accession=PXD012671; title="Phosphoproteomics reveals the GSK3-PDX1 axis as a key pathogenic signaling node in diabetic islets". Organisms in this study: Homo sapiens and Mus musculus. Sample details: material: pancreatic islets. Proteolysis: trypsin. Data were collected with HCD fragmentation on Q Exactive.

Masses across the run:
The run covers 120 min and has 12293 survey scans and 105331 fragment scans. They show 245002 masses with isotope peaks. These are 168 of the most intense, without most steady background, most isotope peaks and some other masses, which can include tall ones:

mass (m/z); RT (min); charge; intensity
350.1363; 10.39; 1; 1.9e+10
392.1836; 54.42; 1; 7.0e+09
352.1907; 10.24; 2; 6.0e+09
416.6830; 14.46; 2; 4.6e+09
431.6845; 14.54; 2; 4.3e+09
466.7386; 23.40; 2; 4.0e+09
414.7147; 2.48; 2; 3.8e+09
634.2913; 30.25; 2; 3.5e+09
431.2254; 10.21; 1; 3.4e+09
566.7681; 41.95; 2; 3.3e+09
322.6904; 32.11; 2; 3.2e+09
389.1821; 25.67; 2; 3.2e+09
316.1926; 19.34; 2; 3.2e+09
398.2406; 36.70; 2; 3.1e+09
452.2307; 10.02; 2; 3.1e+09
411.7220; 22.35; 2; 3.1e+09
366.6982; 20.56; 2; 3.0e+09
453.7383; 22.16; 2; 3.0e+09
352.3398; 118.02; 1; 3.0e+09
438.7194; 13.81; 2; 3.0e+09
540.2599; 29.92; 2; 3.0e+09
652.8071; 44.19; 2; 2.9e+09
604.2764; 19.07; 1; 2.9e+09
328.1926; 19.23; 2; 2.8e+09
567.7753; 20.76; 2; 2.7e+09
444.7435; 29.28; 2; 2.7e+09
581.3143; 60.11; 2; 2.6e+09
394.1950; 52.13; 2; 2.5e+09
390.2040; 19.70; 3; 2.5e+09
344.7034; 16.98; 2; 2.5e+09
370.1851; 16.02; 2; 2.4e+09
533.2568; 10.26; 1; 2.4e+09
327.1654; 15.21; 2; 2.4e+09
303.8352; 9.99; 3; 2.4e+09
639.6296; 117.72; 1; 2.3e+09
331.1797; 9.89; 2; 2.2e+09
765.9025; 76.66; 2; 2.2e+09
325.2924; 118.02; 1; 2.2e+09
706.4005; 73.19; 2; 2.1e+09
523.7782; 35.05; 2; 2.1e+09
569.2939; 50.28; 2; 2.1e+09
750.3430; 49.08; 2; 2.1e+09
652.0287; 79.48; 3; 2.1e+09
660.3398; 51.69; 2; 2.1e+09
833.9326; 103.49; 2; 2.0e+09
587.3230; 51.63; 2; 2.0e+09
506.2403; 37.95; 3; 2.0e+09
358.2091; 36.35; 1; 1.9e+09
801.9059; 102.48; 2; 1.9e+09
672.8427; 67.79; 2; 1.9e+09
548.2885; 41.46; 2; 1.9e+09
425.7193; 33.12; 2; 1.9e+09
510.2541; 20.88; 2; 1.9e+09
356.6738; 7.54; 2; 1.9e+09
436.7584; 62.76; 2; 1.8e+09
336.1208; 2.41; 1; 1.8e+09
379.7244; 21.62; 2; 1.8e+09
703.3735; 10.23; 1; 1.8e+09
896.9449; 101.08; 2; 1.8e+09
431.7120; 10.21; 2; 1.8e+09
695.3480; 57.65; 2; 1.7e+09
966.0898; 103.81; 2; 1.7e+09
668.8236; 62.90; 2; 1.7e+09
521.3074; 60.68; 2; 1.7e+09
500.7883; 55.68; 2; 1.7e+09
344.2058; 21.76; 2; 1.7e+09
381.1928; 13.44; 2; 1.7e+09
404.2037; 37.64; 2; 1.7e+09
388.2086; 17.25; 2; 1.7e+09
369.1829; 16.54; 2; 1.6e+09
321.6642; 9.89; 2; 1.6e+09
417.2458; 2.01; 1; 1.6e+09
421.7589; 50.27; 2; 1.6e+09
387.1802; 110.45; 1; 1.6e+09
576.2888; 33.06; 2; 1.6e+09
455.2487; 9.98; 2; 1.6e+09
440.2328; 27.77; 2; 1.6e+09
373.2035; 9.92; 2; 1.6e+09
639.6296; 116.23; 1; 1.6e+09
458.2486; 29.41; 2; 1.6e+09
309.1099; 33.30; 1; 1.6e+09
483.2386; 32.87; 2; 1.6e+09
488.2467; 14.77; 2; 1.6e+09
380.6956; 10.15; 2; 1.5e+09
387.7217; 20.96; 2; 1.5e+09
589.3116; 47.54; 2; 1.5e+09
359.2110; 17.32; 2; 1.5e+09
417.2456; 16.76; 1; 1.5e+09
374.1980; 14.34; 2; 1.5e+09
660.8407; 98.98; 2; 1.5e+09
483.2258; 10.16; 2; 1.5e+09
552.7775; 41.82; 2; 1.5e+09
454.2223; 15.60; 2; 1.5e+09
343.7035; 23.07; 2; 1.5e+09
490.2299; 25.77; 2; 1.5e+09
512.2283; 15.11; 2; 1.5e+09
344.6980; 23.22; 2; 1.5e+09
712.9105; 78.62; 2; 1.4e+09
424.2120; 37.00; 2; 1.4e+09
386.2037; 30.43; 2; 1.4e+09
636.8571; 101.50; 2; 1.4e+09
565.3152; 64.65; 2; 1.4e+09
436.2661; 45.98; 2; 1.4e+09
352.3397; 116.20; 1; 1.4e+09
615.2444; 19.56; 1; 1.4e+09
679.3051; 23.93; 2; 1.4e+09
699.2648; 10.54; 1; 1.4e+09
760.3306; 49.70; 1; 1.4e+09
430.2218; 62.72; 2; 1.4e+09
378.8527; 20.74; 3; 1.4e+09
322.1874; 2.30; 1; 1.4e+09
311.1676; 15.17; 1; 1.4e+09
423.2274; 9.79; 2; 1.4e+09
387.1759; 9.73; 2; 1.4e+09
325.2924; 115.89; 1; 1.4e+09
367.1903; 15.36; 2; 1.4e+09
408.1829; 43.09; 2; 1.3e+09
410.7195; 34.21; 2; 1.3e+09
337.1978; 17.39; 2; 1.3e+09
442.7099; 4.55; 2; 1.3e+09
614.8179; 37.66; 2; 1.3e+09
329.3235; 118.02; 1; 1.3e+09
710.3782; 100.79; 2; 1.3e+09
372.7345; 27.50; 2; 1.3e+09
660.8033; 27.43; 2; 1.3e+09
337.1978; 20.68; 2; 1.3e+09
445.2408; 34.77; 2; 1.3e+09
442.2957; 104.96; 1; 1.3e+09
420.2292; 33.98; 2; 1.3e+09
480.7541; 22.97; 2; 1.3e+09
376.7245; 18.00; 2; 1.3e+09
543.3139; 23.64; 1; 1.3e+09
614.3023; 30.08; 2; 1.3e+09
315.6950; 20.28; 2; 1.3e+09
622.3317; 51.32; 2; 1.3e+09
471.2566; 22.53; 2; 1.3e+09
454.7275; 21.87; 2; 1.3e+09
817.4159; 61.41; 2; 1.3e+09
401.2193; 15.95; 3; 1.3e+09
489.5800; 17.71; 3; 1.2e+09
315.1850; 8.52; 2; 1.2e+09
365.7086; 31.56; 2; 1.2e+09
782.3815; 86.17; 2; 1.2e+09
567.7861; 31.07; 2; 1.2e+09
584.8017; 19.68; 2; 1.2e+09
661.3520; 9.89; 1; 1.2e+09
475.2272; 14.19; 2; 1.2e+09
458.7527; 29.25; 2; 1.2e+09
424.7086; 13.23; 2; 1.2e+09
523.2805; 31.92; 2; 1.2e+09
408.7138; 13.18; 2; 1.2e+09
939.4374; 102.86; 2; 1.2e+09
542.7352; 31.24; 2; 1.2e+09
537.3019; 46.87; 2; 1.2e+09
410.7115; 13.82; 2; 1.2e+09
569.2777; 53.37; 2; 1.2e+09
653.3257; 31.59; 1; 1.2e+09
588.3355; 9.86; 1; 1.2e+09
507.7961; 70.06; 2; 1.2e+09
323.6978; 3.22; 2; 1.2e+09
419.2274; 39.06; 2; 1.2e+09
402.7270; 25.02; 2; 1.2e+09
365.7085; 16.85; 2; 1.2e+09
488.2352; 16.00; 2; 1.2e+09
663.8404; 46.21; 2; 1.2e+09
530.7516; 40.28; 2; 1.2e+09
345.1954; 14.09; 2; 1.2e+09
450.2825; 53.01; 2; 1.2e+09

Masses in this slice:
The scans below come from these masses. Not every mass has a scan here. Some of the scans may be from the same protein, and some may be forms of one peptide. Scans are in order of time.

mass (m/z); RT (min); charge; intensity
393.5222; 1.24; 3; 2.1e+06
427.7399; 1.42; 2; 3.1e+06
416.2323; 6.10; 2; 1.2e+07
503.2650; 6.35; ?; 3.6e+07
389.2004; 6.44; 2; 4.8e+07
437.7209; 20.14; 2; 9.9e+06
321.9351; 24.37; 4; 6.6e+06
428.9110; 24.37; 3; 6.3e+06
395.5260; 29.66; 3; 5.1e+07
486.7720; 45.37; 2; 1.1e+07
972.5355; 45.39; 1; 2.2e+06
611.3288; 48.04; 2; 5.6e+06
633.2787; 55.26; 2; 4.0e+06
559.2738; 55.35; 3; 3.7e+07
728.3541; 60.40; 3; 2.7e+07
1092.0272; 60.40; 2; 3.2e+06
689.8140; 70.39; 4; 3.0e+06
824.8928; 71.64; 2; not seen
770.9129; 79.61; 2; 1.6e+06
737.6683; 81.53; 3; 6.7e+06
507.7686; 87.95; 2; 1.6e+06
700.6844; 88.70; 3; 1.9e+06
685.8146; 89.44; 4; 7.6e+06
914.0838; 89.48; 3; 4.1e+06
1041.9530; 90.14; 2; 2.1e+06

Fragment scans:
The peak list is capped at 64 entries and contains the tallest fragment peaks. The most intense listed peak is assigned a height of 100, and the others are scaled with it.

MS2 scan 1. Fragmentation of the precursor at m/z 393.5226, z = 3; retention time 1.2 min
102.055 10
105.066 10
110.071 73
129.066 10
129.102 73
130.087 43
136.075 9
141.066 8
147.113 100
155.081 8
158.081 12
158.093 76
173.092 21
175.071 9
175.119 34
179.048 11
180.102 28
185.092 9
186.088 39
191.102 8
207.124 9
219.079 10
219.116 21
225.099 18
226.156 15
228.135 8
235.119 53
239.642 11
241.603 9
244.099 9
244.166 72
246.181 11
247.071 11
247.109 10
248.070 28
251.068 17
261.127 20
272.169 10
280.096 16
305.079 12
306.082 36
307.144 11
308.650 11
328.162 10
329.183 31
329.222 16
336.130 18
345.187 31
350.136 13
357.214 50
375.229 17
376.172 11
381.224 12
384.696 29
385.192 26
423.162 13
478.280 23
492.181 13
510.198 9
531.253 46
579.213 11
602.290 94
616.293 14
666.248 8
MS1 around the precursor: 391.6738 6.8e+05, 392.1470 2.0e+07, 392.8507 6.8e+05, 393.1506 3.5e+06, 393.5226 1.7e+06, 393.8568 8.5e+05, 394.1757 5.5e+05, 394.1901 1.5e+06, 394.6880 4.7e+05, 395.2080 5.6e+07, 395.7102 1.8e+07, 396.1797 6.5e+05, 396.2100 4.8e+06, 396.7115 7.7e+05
Peak labels: y1 = 147.11 | y2 = 244.17 | y3 = 381.22 | y4 = 478.28 | y4²⁺ = 239.64 | y1-H2O = 129.10 | y1-NH3 = 130.09 | y2-H2O = 226.16 | b3-NH3 = 336.13 | b4-NH3 = 423.16 | b5-NH3 = 510.20 | immonium H = 110.07
Top candidate: QSHSSSSPHPK, probability 90%

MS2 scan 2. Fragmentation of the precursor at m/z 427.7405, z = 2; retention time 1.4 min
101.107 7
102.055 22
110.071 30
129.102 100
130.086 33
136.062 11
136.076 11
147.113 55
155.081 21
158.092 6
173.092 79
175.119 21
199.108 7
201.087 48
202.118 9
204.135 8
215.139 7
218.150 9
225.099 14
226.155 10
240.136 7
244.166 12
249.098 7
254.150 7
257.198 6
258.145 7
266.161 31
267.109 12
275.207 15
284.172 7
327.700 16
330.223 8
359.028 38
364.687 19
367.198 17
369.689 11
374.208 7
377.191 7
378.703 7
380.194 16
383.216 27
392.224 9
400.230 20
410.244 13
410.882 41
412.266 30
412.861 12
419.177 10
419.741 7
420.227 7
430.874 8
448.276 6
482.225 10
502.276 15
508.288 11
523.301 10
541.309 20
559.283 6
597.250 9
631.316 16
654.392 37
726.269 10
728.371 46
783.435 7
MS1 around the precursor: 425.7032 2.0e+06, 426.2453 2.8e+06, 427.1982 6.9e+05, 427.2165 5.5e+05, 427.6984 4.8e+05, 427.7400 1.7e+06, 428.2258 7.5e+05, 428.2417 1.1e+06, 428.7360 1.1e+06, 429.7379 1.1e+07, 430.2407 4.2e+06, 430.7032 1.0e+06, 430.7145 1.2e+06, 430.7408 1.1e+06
Peak labels: y1 = 147.11 | y2 = 275.21 | y3 = 412.27 | y4 = 541.31 | y5 = 654.39 | y5²⁺ = 327.70 | y6 = 783.44 | y6²⁺ = 392.22 | b2 = 201.09 | y1-H2O = 129.10 | y1-NH3 = 130.09 | y2-H2O = 257.20 | y4-H2O = 523.30 | y6-H2O²⁺ = 383.22 | a2 = 173.09 | internal IEH = 380.19 | internal IEHK = 508.29 | immonium K = 101.11 | immonium E = 102.06 | immonium H = 110.07
Top candidate: AEIEHKK, probability 99%

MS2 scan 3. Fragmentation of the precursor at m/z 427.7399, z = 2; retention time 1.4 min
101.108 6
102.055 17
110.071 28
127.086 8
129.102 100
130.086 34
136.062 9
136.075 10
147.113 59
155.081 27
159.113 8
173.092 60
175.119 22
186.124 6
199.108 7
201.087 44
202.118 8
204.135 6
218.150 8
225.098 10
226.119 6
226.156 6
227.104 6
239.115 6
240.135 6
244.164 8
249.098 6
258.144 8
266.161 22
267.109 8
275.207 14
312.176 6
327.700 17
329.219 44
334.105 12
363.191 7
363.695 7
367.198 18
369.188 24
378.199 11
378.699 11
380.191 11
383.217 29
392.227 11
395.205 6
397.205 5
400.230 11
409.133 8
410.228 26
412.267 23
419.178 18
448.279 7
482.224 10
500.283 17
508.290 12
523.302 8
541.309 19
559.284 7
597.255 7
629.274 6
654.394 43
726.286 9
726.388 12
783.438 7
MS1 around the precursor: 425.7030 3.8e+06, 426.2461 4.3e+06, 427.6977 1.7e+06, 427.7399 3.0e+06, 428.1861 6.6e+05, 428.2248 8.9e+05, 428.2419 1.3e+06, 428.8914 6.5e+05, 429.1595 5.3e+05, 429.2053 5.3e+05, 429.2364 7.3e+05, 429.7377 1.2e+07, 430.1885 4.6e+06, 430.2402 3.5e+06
Same precursor as scan 2 and at about the same time. Recurring here: scan 2's b2, y1, y2, y3, y4, y5, y5²⁺ and y6.
Peak labels: y1 = 147.11 | y2 = 275.21 | y3 = 412.27 | y4 = 541.31 | y5 = 654.39 | y5²⁺ = 327.70 | y6 = 783.44 | b2 = 201.09 | y1-H2O = 129.10 | y1-NH3 = 130.09 | y4-H2O = 523.30 | y6-H2O²⁺ = 383.22 | a2 = 173.09 | internal IEH = 380.19 | internal EHK = 395.21 | internal IEHK = 508.29 | immonium K = 101.11 | immonium E = 102.06 | immonium H = 110.07
Top candidate: AEIEHKK, probability 99%

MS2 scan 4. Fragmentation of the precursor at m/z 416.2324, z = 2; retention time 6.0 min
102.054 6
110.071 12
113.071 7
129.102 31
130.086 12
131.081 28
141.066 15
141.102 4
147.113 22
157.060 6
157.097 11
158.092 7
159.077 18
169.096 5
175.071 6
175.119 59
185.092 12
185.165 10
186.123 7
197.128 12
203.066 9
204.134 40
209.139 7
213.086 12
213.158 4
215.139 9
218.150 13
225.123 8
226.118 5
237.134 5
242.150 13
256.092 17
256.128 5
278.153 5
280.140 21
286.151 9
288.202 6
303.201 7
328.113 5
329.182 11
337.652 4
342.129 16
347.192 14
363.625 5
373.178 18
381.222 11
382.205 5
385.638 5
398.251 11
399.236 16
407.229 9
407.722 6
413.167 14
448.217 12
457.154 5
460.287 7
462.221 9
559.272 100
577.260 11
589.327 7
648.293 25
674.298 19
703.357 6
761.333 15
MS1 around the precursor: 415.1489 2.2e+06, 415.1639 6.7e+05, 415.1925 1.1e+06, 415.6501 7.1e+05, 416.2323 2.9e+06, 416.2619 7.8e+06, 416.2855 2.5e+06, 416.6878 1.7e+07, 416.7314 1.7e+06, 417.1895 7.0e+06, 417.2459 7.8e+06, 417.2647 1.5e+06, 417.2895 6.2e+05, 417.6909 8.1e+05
Peak labels: y1 = 147.11 | y2 = 218.15 | y3 = 347.19 | y6 = 703.36 | y1-H2O = 129.10 | y1-NH3 = 130.09 | y3-H2O = 329.18 | b2-NH3 = 226.12 | precursor-H2O²⁺ = 407.23 | precursor-NH3²⁺ = 407.72 | immonium E = 102.05
Top candidate: KNLEEAK, probability 90%

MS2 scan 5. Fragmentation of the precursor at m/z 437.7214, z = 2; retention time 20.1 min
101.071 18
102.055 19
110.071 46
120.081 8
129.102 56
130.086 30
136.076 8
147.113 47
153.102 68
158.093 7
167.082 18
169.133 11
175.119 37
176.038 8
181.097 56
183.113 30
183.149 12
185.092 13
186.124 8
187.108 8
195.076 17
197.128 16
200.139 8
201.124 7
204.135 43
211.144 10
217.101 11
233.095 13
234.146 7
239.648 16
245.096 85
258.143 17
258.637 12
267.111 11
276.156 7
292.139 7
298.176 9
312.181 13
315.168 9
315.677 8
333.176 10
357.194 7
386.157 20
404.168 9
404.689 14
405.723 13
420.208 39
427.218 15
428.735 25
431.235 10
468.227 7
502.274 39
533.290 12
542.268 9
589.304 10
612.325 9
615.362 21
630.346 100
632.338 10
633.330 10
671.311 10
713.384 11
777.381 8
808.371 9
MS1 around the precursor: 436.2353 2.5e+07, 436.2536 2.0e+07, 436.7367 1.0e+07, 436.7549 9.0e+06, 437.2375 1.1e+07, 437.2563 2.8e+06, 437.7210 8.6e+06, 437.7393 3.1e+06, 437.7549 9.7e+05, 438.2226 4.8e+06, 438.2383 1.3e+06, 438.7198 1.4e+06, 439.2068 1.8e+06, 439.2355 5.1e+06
Peak labels: y1 = 147.11 | y2 = 204.14 | y3 = 333.18 | y4 = 420.21 | y5 = 533.29 | y6 = 630.35 | y6²⁺ = 315.68 | y7 = 777.38 | b2 = 245.10 | b5 = 542.27 | b6 = 671.31 | y1-H2O = 129.10 | y1-NH3 = 130.09 | y2-H2O = 186.12 | y2-NH3 = 187.11 | y3-H2O = 315.17 | y5-H2O²⁺ = 258.14 | y5-NH3²⁺ = 258.64 | y7-CH4SO = 713.38 | b2-CH4SO = 181.10 | a2 = 217.10 | precursor-CH4SO²⁺ = 405.72 | internal PLS = 298.18 | internal PLSE = 427.22 | immonium E = 102.06
Top candidate: PM[Oxidation]PLSEGK, probability 95%

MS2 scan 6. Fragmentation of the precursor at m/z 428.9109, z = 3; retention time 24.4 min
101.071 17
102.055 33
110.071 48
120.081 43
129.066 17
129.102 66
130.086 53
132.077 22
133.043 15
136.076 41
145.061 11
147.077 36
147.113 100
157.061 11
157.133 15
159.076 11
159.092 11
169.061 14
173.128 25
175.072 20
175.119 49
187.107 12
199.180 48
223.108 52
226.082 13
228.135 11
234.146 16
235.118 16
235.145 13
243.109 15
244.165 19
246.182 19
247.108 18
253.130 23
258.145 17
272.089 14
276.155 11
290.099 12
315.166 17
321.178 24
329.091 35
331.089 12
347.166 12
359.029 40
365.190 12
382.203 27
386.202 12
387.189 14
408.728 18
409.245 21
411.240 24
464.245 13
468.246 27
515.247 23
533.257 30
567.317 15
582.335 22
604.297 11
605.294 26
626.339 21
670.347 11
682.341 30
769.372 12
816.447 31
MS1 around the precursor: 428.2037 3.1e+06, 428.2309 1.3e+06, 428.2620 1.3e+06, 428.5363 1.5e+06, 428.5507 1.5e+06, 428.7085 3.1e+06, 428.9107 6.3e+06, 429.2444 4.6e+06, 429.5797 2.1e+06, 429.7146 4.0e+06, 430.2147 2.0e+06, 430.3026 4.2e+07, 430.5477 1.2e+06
Peak labels: y1 = 147.11 | y6 = 582.34 | y8 = 816.45 | y8²⁺ = 408.73 | y1-H2O = 129.10 | y1-NH3 = 130.09 | y9-NH3²⁺ = 464.25 | a2 = 199.18 | immonium Q = 101.07 | immonium H = 110.07
Top candidate: LLNQPHHGAGIK, probability 90%

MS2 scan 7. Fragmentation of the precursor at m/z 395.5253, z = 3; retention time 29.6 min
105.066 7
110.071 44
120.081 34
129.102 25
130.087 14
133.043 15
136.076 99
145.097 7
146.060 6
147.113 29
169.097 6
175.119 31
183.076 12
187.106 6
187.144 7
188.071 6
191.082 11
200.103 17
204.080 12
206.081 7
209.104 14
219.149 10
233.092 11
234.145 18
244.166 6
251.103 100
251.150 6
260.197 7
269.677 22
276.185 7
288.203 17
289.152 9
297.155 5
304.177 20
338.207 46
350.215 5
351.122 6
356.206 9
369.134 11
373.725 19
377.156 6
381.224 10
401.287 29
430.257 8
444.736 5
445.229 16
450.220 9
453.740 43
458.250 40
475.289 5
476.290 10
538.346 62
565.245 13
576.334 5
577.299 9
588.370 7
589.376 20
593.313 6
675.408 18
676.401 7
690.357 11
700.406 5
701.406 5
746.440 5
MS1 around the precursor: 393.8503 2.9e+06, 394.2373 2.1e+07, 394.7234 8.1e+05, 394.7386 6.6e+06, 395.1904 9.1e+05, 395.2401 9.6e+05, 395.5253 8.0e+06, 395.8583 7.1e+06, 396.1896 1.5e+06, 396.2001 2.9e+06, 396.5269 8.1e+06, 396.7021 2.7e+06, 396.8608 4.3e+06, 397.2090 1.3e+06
Peak labels: y1 = 175.12 | y2 = 288.20 | y3 = 401.29 | y4 = 538.35 | y4²⁺ = 269.68 | y5 = 675.41 | y5²⁺ = 338.21 | y6 = 746.44 | y6²⁺ = 373.73 | y7²⁺ = 453.74 | y7-NH3²⁺ = 445.23 | a2 = 251.10 | internal AH = 209.10 | internal HL = 251.15 | internal C[Carbamidomethyl]AH = 369.13 | immonium H = 110.07 | immonium C(cam) = 133.04 | immonium Y = 136.08
Top candidate: DYC[Carbamidomethyl]AHHLIR, probability 99%

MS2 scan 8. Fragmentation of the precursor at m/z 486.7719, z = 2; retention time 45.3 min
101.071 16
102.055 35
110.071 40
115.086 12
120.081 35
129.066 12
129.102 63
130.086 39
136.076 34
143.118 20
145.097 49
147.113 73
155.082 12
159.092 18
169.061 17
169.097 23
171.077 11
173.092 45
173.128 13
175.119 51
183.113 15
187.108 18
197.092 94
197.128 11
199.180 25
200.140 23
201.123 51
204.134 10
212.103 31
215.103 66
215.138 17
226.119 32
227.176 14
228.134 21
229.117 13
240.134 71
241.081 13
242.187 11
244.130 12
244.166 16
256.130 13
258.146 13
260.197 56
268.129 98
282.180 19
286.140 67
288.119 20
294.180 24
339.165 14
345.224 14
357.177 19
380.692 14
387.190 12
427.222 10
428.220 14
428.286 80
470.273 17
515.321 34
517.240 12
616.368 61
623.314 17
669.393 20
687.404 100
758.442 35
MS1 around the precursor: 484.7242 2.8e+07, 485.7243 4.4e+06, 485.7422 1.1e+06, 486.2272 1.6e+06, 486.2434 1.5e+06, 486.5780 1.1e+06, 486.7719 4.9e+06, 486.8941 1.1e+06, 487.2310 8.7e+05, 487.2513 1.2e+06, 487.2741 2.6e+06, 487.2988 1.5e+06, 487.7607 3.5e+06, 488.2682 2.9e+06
Peak labels: y1 = 147.11 | y2 = 260.20 | y4 = 428.29 | y5 = 515.32 | y6 = 616.37 | y7 = 687.40 | y8 = 758.44 | b2 = 215.10 | b3 = 286.14 | b4 = 357.18 | y1-H2O = 129.10 | y1-NH3 = 130.09 | y2-H2O = 242.19 | y7-H2O = 669.39 | b2-H2O = 197.09 | b3-H2O = 268.13 | b4-H2O = 339.17 | a2 = 187.11 | a3 = 258.15 | internal TA-CO = 145.10 | internal TA-H2O = 155.08 | internal PA = 169.10 | internal TA = 173.09 | internal TAA-H2O = 226.12 | internal TAA = 244.13 | internal SPA = 256.13 | internal PAL = 282.18
Top candidate: [Acetyl]-ATAATSPALK, probability 99%

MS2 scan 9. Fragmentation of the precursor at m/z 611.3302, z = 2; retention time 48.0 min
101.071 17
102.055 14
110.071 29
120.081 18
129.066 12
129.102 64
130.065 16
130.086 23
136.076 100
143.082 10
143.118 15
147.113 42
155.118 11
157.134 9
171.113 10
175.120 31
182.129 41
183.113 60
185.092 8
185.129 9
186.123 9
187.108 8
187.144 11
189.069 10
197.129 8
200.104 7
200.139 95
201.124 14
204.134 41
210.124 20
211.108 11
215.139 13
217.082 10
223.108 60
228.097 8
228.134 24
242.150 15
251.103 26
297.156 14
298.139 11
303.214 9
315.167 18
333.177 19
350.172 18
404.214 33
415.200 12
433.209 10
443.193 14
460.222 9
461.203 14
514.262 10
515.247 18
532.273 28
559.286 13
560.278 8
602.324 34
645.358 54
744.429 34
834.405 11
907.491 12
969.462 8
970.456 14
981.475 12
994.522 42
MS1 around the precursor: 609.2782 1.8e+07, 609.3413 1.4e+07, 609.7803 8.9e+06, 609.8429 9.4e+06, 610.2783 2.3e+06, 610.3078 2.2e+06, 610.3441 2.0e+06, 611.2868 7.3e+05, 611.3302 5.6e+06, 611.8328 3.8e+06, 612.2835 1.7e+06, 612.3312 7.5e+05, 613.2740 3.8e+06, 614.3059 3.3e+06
Peak labels: y1 = 147.11 | y2 = 204.13 | y3 = 333.18 | y4 = 404.21 | y5 = 532.27 | y6 = 645.36 | y7 = 744.43 | y8 = 907.49 | y9 = 994.52 | b2 = 228.13 | b3 = 315.17 | y1-H2O = 129.10 | y1-NH3 = 130.09 | y2-H2O = 186.12 | y2-NH3 = 187.11 | y5-H2O = 514.26 | y5-NH3 = 515.25 | b2-H2O = 210.12 | b2-NH3 = 211.11 | b3-H2O = 297.16 | b3-NH3 = 298.14 | b4-H2O = 460.22 | b4-NH3 = 461.20 | b5-H2O = 559.29 | b5-NH3 = 560.28 | a1 = 101.07 | a2 = 200.14 | precursor-H2O²⁺ = 602.32 | internal QA = 200.10 | internal SY-CO = 223.11 | internal IQ = 242.15 | internal SY = 251.10 | internal VSY = 350.17 | immonium E = 102.06 | immonium Y = 136.08
Top candidate: QVSYVIQAEGK, probability 99%

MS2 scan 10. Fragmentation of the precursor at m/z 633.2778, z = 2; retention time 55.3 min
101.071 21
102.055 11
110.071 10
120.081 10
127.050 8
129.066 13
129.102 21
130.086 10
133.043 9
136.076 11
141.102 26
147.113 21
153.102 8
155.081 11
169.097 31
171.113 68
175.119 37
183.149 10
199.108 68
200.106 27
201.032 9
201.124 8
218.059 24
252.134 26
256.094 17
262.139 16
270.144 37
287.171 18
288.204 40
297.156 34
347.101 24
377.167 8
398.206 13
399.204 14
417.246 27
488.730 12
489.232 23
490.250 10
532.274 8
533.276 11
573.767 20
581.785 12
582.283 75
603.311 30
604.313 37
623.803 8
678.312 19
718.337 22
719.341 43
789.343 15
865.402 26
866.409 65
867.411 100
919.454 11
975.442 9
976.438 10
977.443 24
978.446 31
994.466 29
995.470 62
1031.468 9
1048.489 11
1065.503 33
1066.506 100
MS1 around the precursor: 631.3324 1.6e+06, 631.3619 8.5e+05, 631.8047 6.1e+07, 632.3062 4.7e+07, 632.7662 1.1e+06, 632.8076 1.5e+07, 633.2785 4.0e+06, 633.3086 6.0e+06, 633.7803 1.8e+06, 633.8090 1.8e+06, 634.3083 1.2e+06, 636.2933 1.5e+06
Peak labels: y1 = 147.11 | y2 = 262.14 | y3 = 377.17 | y4 = 490.25 | y6 = 678.31 | y8 = 919.45 | y9 = 1048.49 | b2 = 218.06 | b3 = 347.10 | y1-H2O = 129.10 | y1-NH3 = 130.09 | y7-NH3 = 789.34 | y9-NH3 = 1031.47 | immonium Q = 101.07 | immonium E = 102.06 | immonium C(cam) = 133.04
Top candidate: GC[Carbamidomethyl]EIQGMLDDK, probability 90%

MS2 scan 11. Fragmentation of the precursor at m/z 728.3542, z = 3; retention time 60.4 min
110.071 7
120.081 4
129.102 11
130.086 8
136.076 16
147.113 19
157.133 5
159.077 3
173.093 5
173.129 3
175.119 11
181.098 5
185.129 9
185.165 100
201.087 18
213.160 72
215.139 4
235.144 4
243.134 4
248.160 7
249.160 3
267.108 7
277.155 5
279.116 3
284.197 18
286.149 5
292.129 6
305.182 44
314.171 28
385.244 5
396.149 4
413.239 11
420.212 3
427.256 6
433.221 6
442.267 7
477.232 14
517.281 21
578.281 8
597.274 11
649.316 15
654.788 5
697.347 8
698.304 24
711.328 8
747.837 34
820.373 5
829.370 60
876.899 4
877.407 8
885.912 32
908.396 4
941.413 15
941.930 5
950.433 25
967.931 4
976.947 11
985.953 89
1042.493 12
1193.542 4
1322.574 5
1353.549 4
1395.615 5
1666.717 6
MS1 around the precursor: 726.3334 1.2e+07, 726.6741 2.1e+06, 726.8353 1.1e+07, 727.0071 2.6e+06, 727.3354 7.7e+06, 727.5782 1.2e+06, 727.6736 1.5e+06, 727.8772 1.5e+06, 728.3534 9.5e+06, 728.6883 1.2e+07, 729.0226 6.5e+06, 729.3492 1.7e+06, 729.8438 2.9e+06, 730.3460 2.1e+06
Peak labels: y1 = 147.11 | y2 = 248.16 | y3 = 305.18 | y4 = 420.21 | y5 = 477.23 | y6 = 578.28 | y7 = 649.32 | y10 = 908.40 | y12 = 1193.54 | y12²⁺ = 597.27 | y13²⁺ = 654.79 | y14²⁺ = 698.30 | y15²⁺ = 747.84 | y16²⁺ = 829.37 | y17²⁺ = 885.91 | y18²⁺ = 950.43 | y19²⁺ = 985.95 | y20²⁺ = 1042.49 | b2 = 213.16 | b3 = 284.20 | b4 = 413.24 | y1-H2O = 129.10 | y1-NH3 = 130.09 | y17-H2O²⁺ = 876.90 | y17-NH3²⁺ = 877.41 | y19-H2O²⁺ = 976.95 | a2 = 185.17 | a4 = 385.24 | internal LA-CO = 157.13 | internal TG = 159.08 | internal AT = 173.09 | internal LA = 185.13 | internal AE = 201.09 | internal EL-CO = 215.14 | internal EL = 243.13 | internal LY-CO = 249.16 | internal LY = 277.16 | internal RE = 286.15 | internal LAE = 314.17 | internal LAEL = 427.26 | immonium Y = 136.08
Top candidate: VLAELYVSDREGSDATGDGTK, probability 99%

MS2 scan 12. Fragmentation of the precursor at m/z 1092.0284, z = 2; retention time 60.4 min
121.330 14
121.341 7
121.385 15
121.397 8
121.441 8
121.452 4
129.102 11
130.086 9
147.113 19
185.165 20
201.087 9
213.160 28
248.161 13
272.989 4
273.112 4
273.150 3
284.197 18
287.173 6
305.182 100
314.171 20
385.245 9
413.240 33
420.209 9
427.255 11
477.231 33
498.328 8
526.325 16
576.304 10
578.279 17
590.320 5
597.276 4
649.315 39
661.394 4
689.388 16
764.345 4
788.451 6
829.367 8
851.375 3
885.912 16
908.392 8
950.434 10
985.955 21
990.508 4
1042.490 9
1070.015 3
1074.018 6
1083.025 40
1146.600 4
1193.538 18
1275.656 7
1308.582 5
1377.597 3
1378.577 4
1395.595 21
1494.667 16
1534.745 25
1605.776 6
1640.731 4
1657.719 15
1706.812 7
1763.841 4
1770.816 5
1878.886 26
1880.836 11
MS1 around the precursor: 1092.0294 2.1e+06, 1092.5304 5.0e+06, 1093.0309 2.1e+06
Same neutral mass as scan 11, in a different charge state and at about the same time. Shared peaks include scan 11's y10, y12, y12²⁺, y16²⁺, y17²⁺, y18²⁺, y19²⁺ and y20²⁺.
Peak labels: y1 = 147.11 | y2 = 248.16 | y3 = 305.18 | y4 = 420.21 | y5 = 477.23 | y6 = 578.28 | y7 = 649.32 | y8 = 764.35 | y9 = 851.38 | y10 = 908.39 | y12 = 1193.54 | y12²⁺ = 597.28 | y13 = 1308.58 | y14 = 1395.60 | y15 = 1494.67 | y16 = 1657.72 | y16²⁺ = 829.37 | y17 = 1770.82 | y17²⁺ = 885.91 | y18²⁺ = 950.43 | y19²⁺ = 985.96 | y20²⁺ = 1042.49 | b2 = 213.16 | b3 = 284.20 | b4 = 413.24 | b5 = 526.33 | b6 = 689.39 | b7 = 788.45 | b9 = 990.51 | b11 = 1275.66 | b14 = 1534.75 | b15 = 1605.78 | b16 = 1706.81 | b17 = 1763.84 | b18 = 1878.89 | y1-H2O = 129.10 | y1-NH3 = 130.09 | y3-H2O = 287.17 | y14-H2O = 1377.60 | y14-NH3 = 1378.58 | a2 = 185.17 | a4 = 385.25 | a5 = 498.33 | a6 = 661.39 | precursor-H2O²⁺ = 1083.03 | internal AE = 201.09 | internal LAE = 314.17 | internal LAEL = 427.26
Top candidate: VLAELYVSDREGSDATGDGTK, probability 99%

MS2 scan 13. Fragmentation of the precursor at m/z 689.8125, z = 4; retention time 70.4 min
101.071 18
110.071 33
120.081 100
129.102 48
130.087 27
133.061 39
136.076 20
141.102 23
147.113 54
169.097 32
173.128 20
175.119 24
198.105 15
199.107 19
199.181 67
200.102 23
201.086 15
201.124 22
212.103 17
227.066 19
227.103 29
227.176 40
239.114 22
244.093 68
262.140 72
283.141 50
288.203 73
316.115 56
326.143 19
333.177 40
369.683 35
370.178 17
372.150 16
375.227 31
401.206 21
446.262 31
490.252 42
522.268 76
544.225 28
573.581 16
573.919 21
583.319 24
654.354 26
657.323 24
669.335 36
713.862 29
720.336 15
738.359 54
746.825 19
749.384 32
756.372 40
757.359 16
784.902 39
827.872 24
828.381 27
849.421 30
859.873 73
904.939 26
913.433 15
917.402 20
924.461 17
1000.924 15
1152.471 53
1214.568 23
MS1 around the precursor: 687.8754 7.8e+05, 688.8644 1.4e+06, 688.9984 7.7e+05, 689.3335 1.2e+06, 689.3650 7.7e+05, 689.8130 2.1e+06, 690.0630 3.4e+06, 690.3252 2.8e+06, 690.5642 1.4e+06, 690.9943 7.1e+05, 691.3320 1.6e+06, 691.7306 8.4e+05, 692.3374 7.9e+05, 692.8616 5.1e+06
Peak labels: y1 = 147.11 | y3 = 333.18 | y4 = 446.26 | y5 = 583.32 | y6 = 654.35 | y13²⁺ = 746.83 | y15²⁺ = 859.87 | y15³⁺ = 573.58 | y18²⁺ = 1000.92 | b2 = 239.11 | b3 = 326.14 | b4²⁺ = 212.10 | b5 = 522.27 | b6 = 669.34 | b7 = 756.37 | b9 = 924.46 | y1-H2O = 129.10 | y1-NH3 = 130.09 | y15-CH4SO²⁺ = 827.87 | b7-H2O = 738.36 | b7-H2O²⁺ = 369.68 | internal PAN = 283.14 | immonium H = 110.07 | immonium F = 120.08 | y15³⁺+i = 573.92
Top candidate: HTSPVFSPANPESSM[Oxidation]EDC[Carbamidomethyl]LAHLGEK, probability 99%

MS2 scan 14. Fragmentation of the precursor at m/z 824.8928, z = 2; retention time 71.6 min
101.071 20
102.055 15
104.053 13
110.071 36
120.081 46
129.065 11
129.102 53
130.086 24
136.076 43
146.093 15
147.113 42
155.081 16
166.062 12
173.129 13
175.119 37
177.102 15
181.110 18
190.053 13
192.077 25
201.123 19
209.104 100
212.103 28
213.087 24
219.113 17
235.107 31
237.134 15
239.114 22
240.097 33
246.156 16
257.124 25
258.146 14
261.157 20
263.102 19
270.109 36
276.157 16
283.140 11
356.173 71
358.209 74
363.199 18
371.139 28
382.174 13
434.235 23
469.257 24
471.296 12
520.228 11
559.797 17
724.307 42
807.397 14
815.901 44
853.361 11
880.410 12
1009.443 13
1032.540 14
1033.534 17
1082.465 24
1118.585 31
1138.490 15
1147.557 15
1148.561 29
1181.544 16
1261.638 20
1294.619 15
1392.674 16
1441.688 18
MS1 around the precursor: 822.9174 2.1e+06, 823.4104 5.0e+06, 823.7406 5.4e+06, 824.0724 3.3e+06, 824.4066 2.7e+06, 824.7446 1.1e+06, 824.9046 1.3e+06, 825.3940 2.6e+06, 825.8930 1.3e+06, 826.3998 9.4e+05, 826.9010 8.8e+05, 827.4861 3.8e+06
Peak labels: y1 = 175.12 | y3 = 363.20 | y4 = 434.24 | y9 = 1033.53 | y10 = 1148.56 | y11 = 1261.64 | y12 = 1392.67 | b2 = 257.12 | b2-H2O = 239.11 | b2-NH3 = 240.10 | b3-NH3 = 371.14 | a1 = 101.07 | precursor-H2O²⁺ = 815.90 | immonium E = 102.06 | immonium M = 104.05
Top candidate: QQMLDQ[Deamidated]DELLASTR, probability 80%

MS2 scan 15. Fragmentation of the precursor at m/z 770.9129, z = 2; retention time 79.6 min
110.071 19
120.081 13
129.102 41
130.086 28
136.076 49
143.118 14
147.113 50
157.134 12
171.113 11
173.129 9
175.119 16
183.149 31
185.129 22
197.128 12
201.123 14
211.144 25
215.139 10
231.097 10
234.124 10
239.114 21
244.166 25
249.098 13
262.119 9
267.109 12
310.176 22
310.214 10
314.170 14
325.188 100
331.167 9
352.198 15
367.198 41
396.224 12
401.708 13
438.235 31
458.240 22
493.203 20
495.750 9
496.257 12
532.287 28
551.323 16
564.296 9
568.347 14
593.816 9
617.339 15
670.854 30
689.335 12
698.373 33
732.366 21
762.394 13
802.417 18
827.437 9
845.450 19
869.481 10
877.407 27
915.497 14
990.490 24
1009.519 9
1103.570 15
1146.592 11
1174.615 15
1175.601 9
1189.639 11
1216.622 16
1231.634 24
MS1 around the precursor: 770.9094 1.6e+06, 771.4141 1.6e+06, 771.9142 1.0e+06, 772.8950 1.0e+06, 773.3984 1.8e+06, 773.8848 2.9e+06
Peak labels: y1 = 147.11 | y2 = 310.18 | y3 = 367.20 | y4 = 438.24 | y5 = 551.32 | y9 = 1009.52 | b4 = 532.29 | b7 = 877.41 | b8 = 990.49 | b8²⁺ = 495.75 | b9 = 1103.57 | b10 = 1174.62 | b11 = 1231.63 | y1-H2O = 129.10 | y1-NH3 = 130.09 | y9-H2O²⁺ = 496.26 | b12-NH3²⁺ = 689.34 | precursor-NH3²⁺ = 762.39 | immonium F = 120.08 | immonium Y = 136.08
Top candidate: RIFDSEEILAGYK, probability 90%

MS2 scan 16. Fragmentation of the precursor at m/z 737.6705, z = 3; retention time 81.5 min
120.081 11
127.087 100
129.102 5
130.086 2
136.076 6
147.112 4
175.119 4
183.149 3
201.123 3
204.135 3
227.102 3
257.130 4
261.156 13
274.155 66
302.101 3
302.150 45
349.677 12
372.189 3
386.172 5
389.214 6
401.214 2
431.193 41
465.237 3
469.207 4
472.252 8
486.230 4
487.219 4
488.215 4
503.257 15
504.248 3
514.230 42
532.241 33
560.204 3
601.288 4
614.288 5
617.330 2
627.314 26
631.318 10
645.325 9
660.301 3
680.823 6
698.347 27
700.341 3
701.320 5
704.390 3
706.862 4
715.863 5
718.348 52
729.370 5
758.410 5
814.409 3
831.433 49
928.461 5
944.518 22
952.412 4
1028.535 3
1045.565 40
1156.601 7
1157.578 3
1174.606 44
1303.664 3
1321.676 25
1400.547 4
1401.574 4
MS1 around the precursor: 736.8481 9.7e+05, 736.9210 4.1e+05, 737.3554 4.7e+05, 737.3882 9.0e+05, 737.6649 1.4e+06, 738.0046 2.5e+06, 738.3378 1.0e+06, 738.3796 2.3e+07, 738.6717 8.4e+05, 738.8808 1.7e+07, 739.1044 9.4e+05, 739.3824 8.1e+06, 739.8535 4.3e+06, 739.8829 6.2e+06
Peak labels: y1 = 175.12 | y3 = 401.21 | y4 = 472.25 | y5 = 601.29 | y6 = 698.35 | y6²⁺ = 349.68 | b6 = 660.30 | b8 = 952.41 | immonium F = 120.08 | immonium Y = 136.08
Top candidate: KED[Dehydrated]GTFYEFGEDIPEAPER, probability 20%; alternatively KEDGT[Dehydrated]FYEFGEDIPEAPER, probability 5%; alternatively KE[Dehydrated]DGTFYEFGEDIPEAPER, probability 5%
Positional isomers that this scan does not fully resolve.

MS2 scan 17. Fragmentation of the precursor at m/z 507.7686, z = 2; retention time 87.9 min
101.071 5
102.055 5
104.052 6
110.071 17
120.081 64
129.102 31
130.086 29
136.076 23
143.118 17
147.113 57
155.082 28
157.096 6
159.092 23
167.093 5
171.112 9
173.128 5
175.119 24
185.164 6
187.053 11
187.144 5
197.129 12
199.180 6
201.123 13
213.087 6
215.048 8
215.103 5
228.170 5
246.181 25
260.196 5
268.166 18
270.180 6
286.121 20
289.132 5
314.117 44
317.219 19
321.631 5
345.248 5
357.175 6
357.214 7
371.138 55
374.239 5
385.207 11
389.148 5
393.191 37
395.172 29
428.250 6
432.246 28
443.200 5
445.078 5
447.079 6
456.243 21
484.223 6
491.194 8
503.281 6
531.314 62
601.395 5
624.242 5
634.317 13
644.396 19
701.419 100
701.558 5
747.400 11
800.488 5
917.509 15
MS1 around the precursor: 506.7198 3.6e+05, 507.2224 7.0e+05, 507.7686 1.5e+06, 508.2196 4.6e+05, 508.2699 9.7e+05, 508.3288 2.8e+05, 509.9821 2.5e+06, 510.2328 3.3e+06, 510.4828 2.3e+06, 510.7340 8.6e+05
Peak labels: y1 = 147.11 | y2 = 246.18 | y3 = 317.22 | y4 = 432.25 | y5 = 531.31 | y6 = 644.40 | y7 = 701.42 | y8 = 800.49 | b2 = 215.05 | b3 = 314.12 | b4 = 371.14 | b5 = 484.22 | y1-H2O = 129.10 | y1-NH3 = 130.09 | y2-H2O = 228.17 | a2 = 187.05 | a3 = 286.12 | internal AV-CO = 143.12 | internal VG = 157.10 | internal AV = 171.11 | internal VD = 215.10 | internal VGL = 270.18 | internal GLVD = 385.21
Top candidate: C[Pyro-carbamidomethyl]AVGLVDAVK, probability 75%

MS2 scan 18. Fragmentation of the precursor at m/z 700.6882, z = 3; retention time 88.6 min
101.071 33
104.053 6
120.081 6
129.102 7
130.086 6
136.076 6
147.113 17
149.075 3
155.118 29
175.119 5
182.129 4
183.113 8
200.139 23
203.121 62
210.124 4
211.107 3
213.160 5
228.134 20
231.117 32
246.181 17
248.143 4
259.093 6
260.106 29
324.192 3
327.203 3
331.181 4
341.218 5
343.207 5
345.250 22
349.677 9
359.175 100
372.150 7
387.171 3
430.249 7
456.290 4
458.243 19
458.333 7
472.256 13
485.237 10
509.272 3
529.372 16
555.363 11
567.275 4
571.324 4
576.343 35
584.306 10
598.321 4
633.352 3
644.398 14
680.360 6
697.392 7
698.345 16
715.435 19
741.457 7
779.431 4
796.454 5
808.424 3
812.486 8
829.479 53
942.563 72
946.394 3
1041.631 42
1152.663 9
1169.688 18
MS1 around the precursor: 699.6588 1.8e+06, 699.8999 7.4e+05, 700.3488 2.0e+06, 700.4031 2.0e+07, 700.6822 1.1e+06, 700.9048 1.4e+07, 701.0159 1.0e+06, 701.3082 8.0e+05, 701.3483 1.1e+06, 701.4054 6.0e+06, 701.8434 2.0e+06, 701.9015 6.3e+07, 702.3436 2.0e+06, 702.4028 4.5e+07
Peak labels: y1 = 175.12 | y3 = 343.21 | y4 = 456.29 | y5 = 555.36 | y7 = 741.46 | y8 = 812.49 | b2 = 259.09 | immonium M = 104.05
Top candidate: EEVPEGM[Oxidation]EEAAVASVVLPAR as its M+1 isotope, probability 35%; alternatively NLLPKSSKEFGSADYWEK as its M+1 isotope, probability 20%; alternatively EEVP[Oxidation]EGMEEAAVASVVLPAR as its M+1 isotope, probability 5%

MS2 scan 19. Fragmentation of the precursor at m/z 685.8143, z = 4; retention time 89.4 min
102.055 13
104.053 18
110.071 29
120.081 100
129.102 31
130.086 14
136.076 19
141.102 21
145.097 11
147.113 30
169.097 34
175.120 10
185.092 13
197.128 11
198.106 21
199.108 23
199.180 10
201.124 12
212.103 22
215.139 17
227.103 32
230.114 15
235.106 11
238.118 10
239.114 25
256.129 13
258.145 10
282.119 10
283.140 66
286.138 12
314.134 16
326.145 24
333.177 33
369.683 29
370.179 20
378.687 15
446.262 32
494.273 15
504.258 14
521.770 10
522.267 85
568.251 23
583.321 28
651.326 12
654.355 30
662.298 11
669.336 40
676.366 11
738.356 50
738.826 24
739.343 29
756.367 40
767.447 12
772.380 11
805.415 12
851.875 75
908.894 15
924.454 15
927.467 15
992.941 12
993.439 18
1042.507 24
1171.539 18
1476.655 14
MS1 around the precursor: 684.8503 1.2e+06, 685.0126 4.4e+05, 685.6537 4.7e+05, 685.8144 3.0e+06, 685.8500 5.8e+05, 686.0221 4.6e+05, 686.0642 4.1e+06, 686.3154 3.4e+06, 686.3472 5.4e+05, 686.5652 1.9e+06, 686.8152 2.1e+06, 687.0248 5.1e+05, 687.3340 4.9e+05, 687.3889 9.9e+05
Relative to scan 13, the neutral mass is about 15.99 Da lighter. Recurring here: scan 13's b6, b7, b9, y1, y3, y4, y5 and y6. Shifted by that mass, divided by the ion's charge: scan 13's y13²⁺ to 738.83, y15²⁺ to 851.88, y15³⁺ to 568.25, y18²⁺ to 992.94.
Peak labels: y1 = 147.11 | y3 = 333.18 | y4 = 446.26 | y5 = 583.32 | y6 = 654.36 | y7 = 767.45 | y8 = 927.47 | y9 = 1042.51 | y10 = 1171.54 | y13 = 1476.66 | y13²⁺ = 738.83 | y15²⁺ = 851.88 | y15³⁺ = 568.25 | y16²⁺ = 908.89 | y18²⁺ = 992.94 | y18³⁺ = 662.30 | b2 = 239.11 | b3 = 326.15 | b4²⁺ = 212.10 | b5 = 522.27 | b6 = 669.34 | b7 = 756.37 | b7²⁺ = 378.69 | b9 = 924.45 | y1-H2O = 129.10 | y1-NH3 = 130.09 | y2-H2O = 258.15 | b5-H2O = 504.26 | b6-H2O = 651.33 | b7-H2O = 738.36 | b7-H2O²⁺ = 369.68 | a5 = 494.27 | internal PA-CO = 141.10 | internal PA = 169.10 | internal SP = 185.09 | internal PV = 197.13 | internal PE-CO = 199.11 | internal PE = 227.10 | internal FS = 235.11 | internal SPA-H2O = 238.12 | internal SPA = 256.13 | internal PAN = 283.14 | internal TSP = 286.14 | internal PES = 314.13 | immonium E = 102.06 | immonium M = 104.05 | immonium H = 110.07 | immonium F = 120.08 | y18²⁺+i = 993.44
Top candidate: HTSPVFSPANPESSMEDC[Carbamidomethyl]LAHLGEK, probability 99%

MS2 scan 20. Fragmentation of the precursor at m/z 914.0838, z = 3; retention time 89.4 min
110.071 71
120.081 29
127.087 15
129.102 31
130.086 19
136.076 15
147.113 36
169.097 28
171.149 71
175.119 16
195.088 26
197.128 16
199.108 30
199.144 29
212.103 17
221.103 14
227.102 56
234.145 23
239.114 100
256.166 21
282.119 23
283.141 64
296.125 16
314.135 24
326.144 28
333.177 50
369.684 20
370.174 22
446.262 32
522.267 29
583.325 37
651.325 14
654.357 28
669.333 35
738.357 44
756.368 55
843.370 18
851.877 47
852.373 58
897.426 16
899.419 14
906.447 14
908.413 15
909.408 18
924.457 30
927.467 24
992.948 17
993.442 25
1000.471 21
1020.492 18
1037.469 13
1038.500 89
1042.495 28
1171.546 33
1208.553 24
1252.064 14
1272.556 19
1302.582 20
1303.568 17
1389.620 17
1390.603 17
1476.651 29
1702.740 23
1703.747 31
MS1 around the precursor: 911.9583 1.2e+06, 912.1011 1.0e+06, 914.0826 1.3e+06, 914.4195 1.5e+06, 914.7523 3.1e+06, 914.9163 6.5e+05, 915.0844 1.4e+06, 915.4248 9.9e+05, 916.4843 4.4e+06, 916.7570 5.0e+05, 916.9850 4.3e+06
Same neutral mass as scan 19, in a different charge state and at about the same time. The peaks in common include that scan's y5, y6, y8, y9, y10, y13, y15²⁺ and y18²⁺.
Peak labels: y1 = 147.11 | y3 = 333.18 | y4 = 446.26 | y5 = 583.33 | y6 = 654.36 | y8 = 927.47 | y9 = 1042.50 | y10 = 1171.55 | y11 = 1302.58 | y12 = 1389.62 | y13 = 1476.65 | y15 = 1702.74 | y15²⁺ = 851.88 | y18²⁺ = 992.95 | b2 = 239.11 | b3 = 326.14 | b4²⁺ = 212.10 | b5 = 522.27 | b6 = 669.33 | b7 = 756.37 | b9 = 924.46 | b10 = 1038.50 | y1-H2O = 129.10 | y1-NH3 = 130.09 | y15-NH3²⁺ = 843.37 | b2-H2O = 221.10 | b6-H2O = 651.33 | b7-H2O = 738.36 | b7-H2O²⁺ = 369.68 | b9-H2O = 906.45 | b10-H2O = 1020.49 | precursor-NH3³⁺ = 908.41 | internal PA = 169.10 | internal PV = 197.13 | internal PE-CO = 199.11 | internal PE = 227.10 | internal PAN = 283.14 | internal PES-H2O = 296.13 | internal PES = 314.14 | internal SPAN = 370.17 | immonium H = 110.07 | immonium F = 120.08 | y15²⁺+i = 852.37 | y18²⁺+i = 993.44 | y15+i = 1703.75
Top candidate: HTSPVFSPANPESSMEDC[Carbamidomethyl]LAHLGEK, probability 99%

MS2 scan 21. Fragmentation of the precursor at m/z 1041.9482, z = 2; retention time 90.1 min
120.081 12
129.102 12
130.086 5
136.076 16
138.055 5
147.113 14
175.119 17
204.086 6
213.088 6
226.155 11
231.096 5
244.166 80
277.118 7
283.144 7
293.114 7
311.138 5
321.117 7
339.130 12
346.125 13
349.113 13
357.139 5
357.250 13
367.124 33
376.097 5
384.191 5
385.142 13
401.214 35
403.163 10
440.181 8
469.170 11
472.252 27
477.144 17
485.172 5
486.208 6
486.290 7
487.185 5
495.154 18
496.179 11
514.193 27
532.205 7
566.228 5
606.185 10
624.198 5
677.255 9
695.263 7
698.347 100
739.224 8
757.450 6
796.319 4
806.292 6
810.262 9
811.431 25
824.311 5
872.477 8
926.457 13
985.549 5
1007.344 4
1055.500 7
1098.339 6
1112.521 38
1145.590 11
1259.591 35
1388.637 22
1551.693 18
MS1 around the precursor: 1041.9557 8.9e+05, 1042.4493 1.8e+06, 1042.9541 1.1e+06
Peak labels: y1 = 175.12 | y3 = 401.21 | y4 = 472.25 | y6 = 698.35 | y7 = 811.43 | y8 = 926.46 | y9 = 1055.50 | y10 = 1112.52 | y11 = 1259.59 | y12 = 1388.64 | y13 = 1551.69 | b5 = 532.21 | b6 = 695.26 | b7 = 824.31 | y3-NH3 = 384.19 | b4-H2O = 367.12 | b5-H2O = 514.19 | b6-H2O = 677.26 | b7-H2O = 806.29 | a7 = 796.32 | internal EF = 277.12 | internal FY-CO = 283.14 | internal YE = 293.11 | internal FY = 311.14 | internal D[Dehydrated]GTF = 403.16 | internal FYE = 440.18 | immonium F = 120.08 | immonium Y = 136.08
Top candidate: ED[Dehydrated]GTFYEFGEDIPEAPER, probability 55%; alternatively EDGT[Dehydrated]FYEFGEDIPEAPER, probability 15%; alternatively E[Dehydrated]DGTFYEFGEDIPEAPER, probability 15%
Positional isomers that this scan does not fully resolve.

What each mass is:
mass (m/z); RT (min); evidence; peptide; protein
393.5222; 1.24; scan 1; QSHSSSSPHPK; SRRM2
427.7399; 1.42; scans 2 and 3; AEIEHKK; COG1
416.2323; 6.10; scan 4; KNLEEAK; NARS1 (or a close relative)
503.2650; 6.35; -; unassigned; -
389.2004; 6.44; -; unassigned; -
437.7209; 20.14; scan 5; PM[Oxidation]PLSEGK; BCL2L13
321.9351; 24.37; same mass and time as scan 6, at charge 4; LLNQPHHGAGIK; COG1
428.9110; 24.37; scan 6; LLNQPHHGAGIK; COG1
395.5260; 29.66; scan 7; DYC[Carbamidomethyl]AHHLIR; NDUFB7
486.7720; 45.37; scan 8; [Acetyl]-ATAATSPALK; COG1
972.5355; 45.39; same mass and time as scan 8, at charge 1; [Acetyl]-ATAATSPALK; COG1
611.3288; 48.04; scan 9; QVSYVIQAEGK; ADAM9
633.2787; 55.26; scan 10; GC[Carbamidomethyl]EIQGMLDDK; AQR
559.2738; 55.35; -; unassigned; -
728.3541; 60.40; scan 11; VLAELYVSDREGSDATGDGTK; NARS1
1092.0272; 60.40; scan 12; VLAELYVSDREGSDATGDGTK; NARS1
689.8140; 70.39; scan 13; HTSPVFSPANPESSM[Oxidation]EDC[Carbamidomethyl]LAHLGEK; BCL2L13
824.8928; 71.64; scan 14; QQMLDQ[Deamidated]DELLASTR (uncertain); KIF5C, if the peptide is right
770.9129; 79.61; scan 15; RIFDSEEILAGYK; NARS1
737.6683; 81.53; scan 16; KED[Dehydrated]GTFYEFGEDIPEAPER (only a guess); NARS1, if the peptide is right
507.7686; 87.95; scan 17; C[Pyro-carbamidomethyl]AVGLVDAVK (uncertain); COG1, if the peptide is right
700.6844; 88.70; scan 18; EEVPEGM[Oxidation]EEAAVASVVLPAR as its M+1 isotope (only a guess); BCL2L13, if the peptide is right
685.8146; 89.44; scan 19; HTSPVFSPANPESSMEDC[Carbamidomethyl]LAHLGEK; BCL2L13
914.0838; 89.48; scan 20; HTSPVFSPANPESSMEDC[Carbamidomethyl]LAHLGEK; BCL2L13
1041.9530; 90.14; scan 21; ED[Dehydrated]GTFYEFGEDIPEAPER (site uncertain); NARS1

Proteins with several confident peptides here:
- Scans 2, 3, 6 and 8: 3 peptides of Conserved oligomeric Golgi complex subunit 1 (COG1, Q8WTW3). These scans cover residues 2-11, 39-45 and 241-252 of its 980 residues. Scan 17 may belong here too.
- Scans 4, 11, 12, 15 and 21: 4 peptides of Asparagine--tRNA ligase, cytoplasmic (NARS1, O43776). These scans cover residues 2-22, 93-99, 408-425 and 478-490 of its 548 residues. 1 of the peptides could also come from a close relative. Scan 16 may belong here too.
- Scans 5, 13, 19 and 20: 2 peptides of Bcl-2-like protein 13 (BCL2L13, Q9BXK5). These scans cover residues 86-110 and 451-458 of its 485 residues. Scan 18 may belong here too.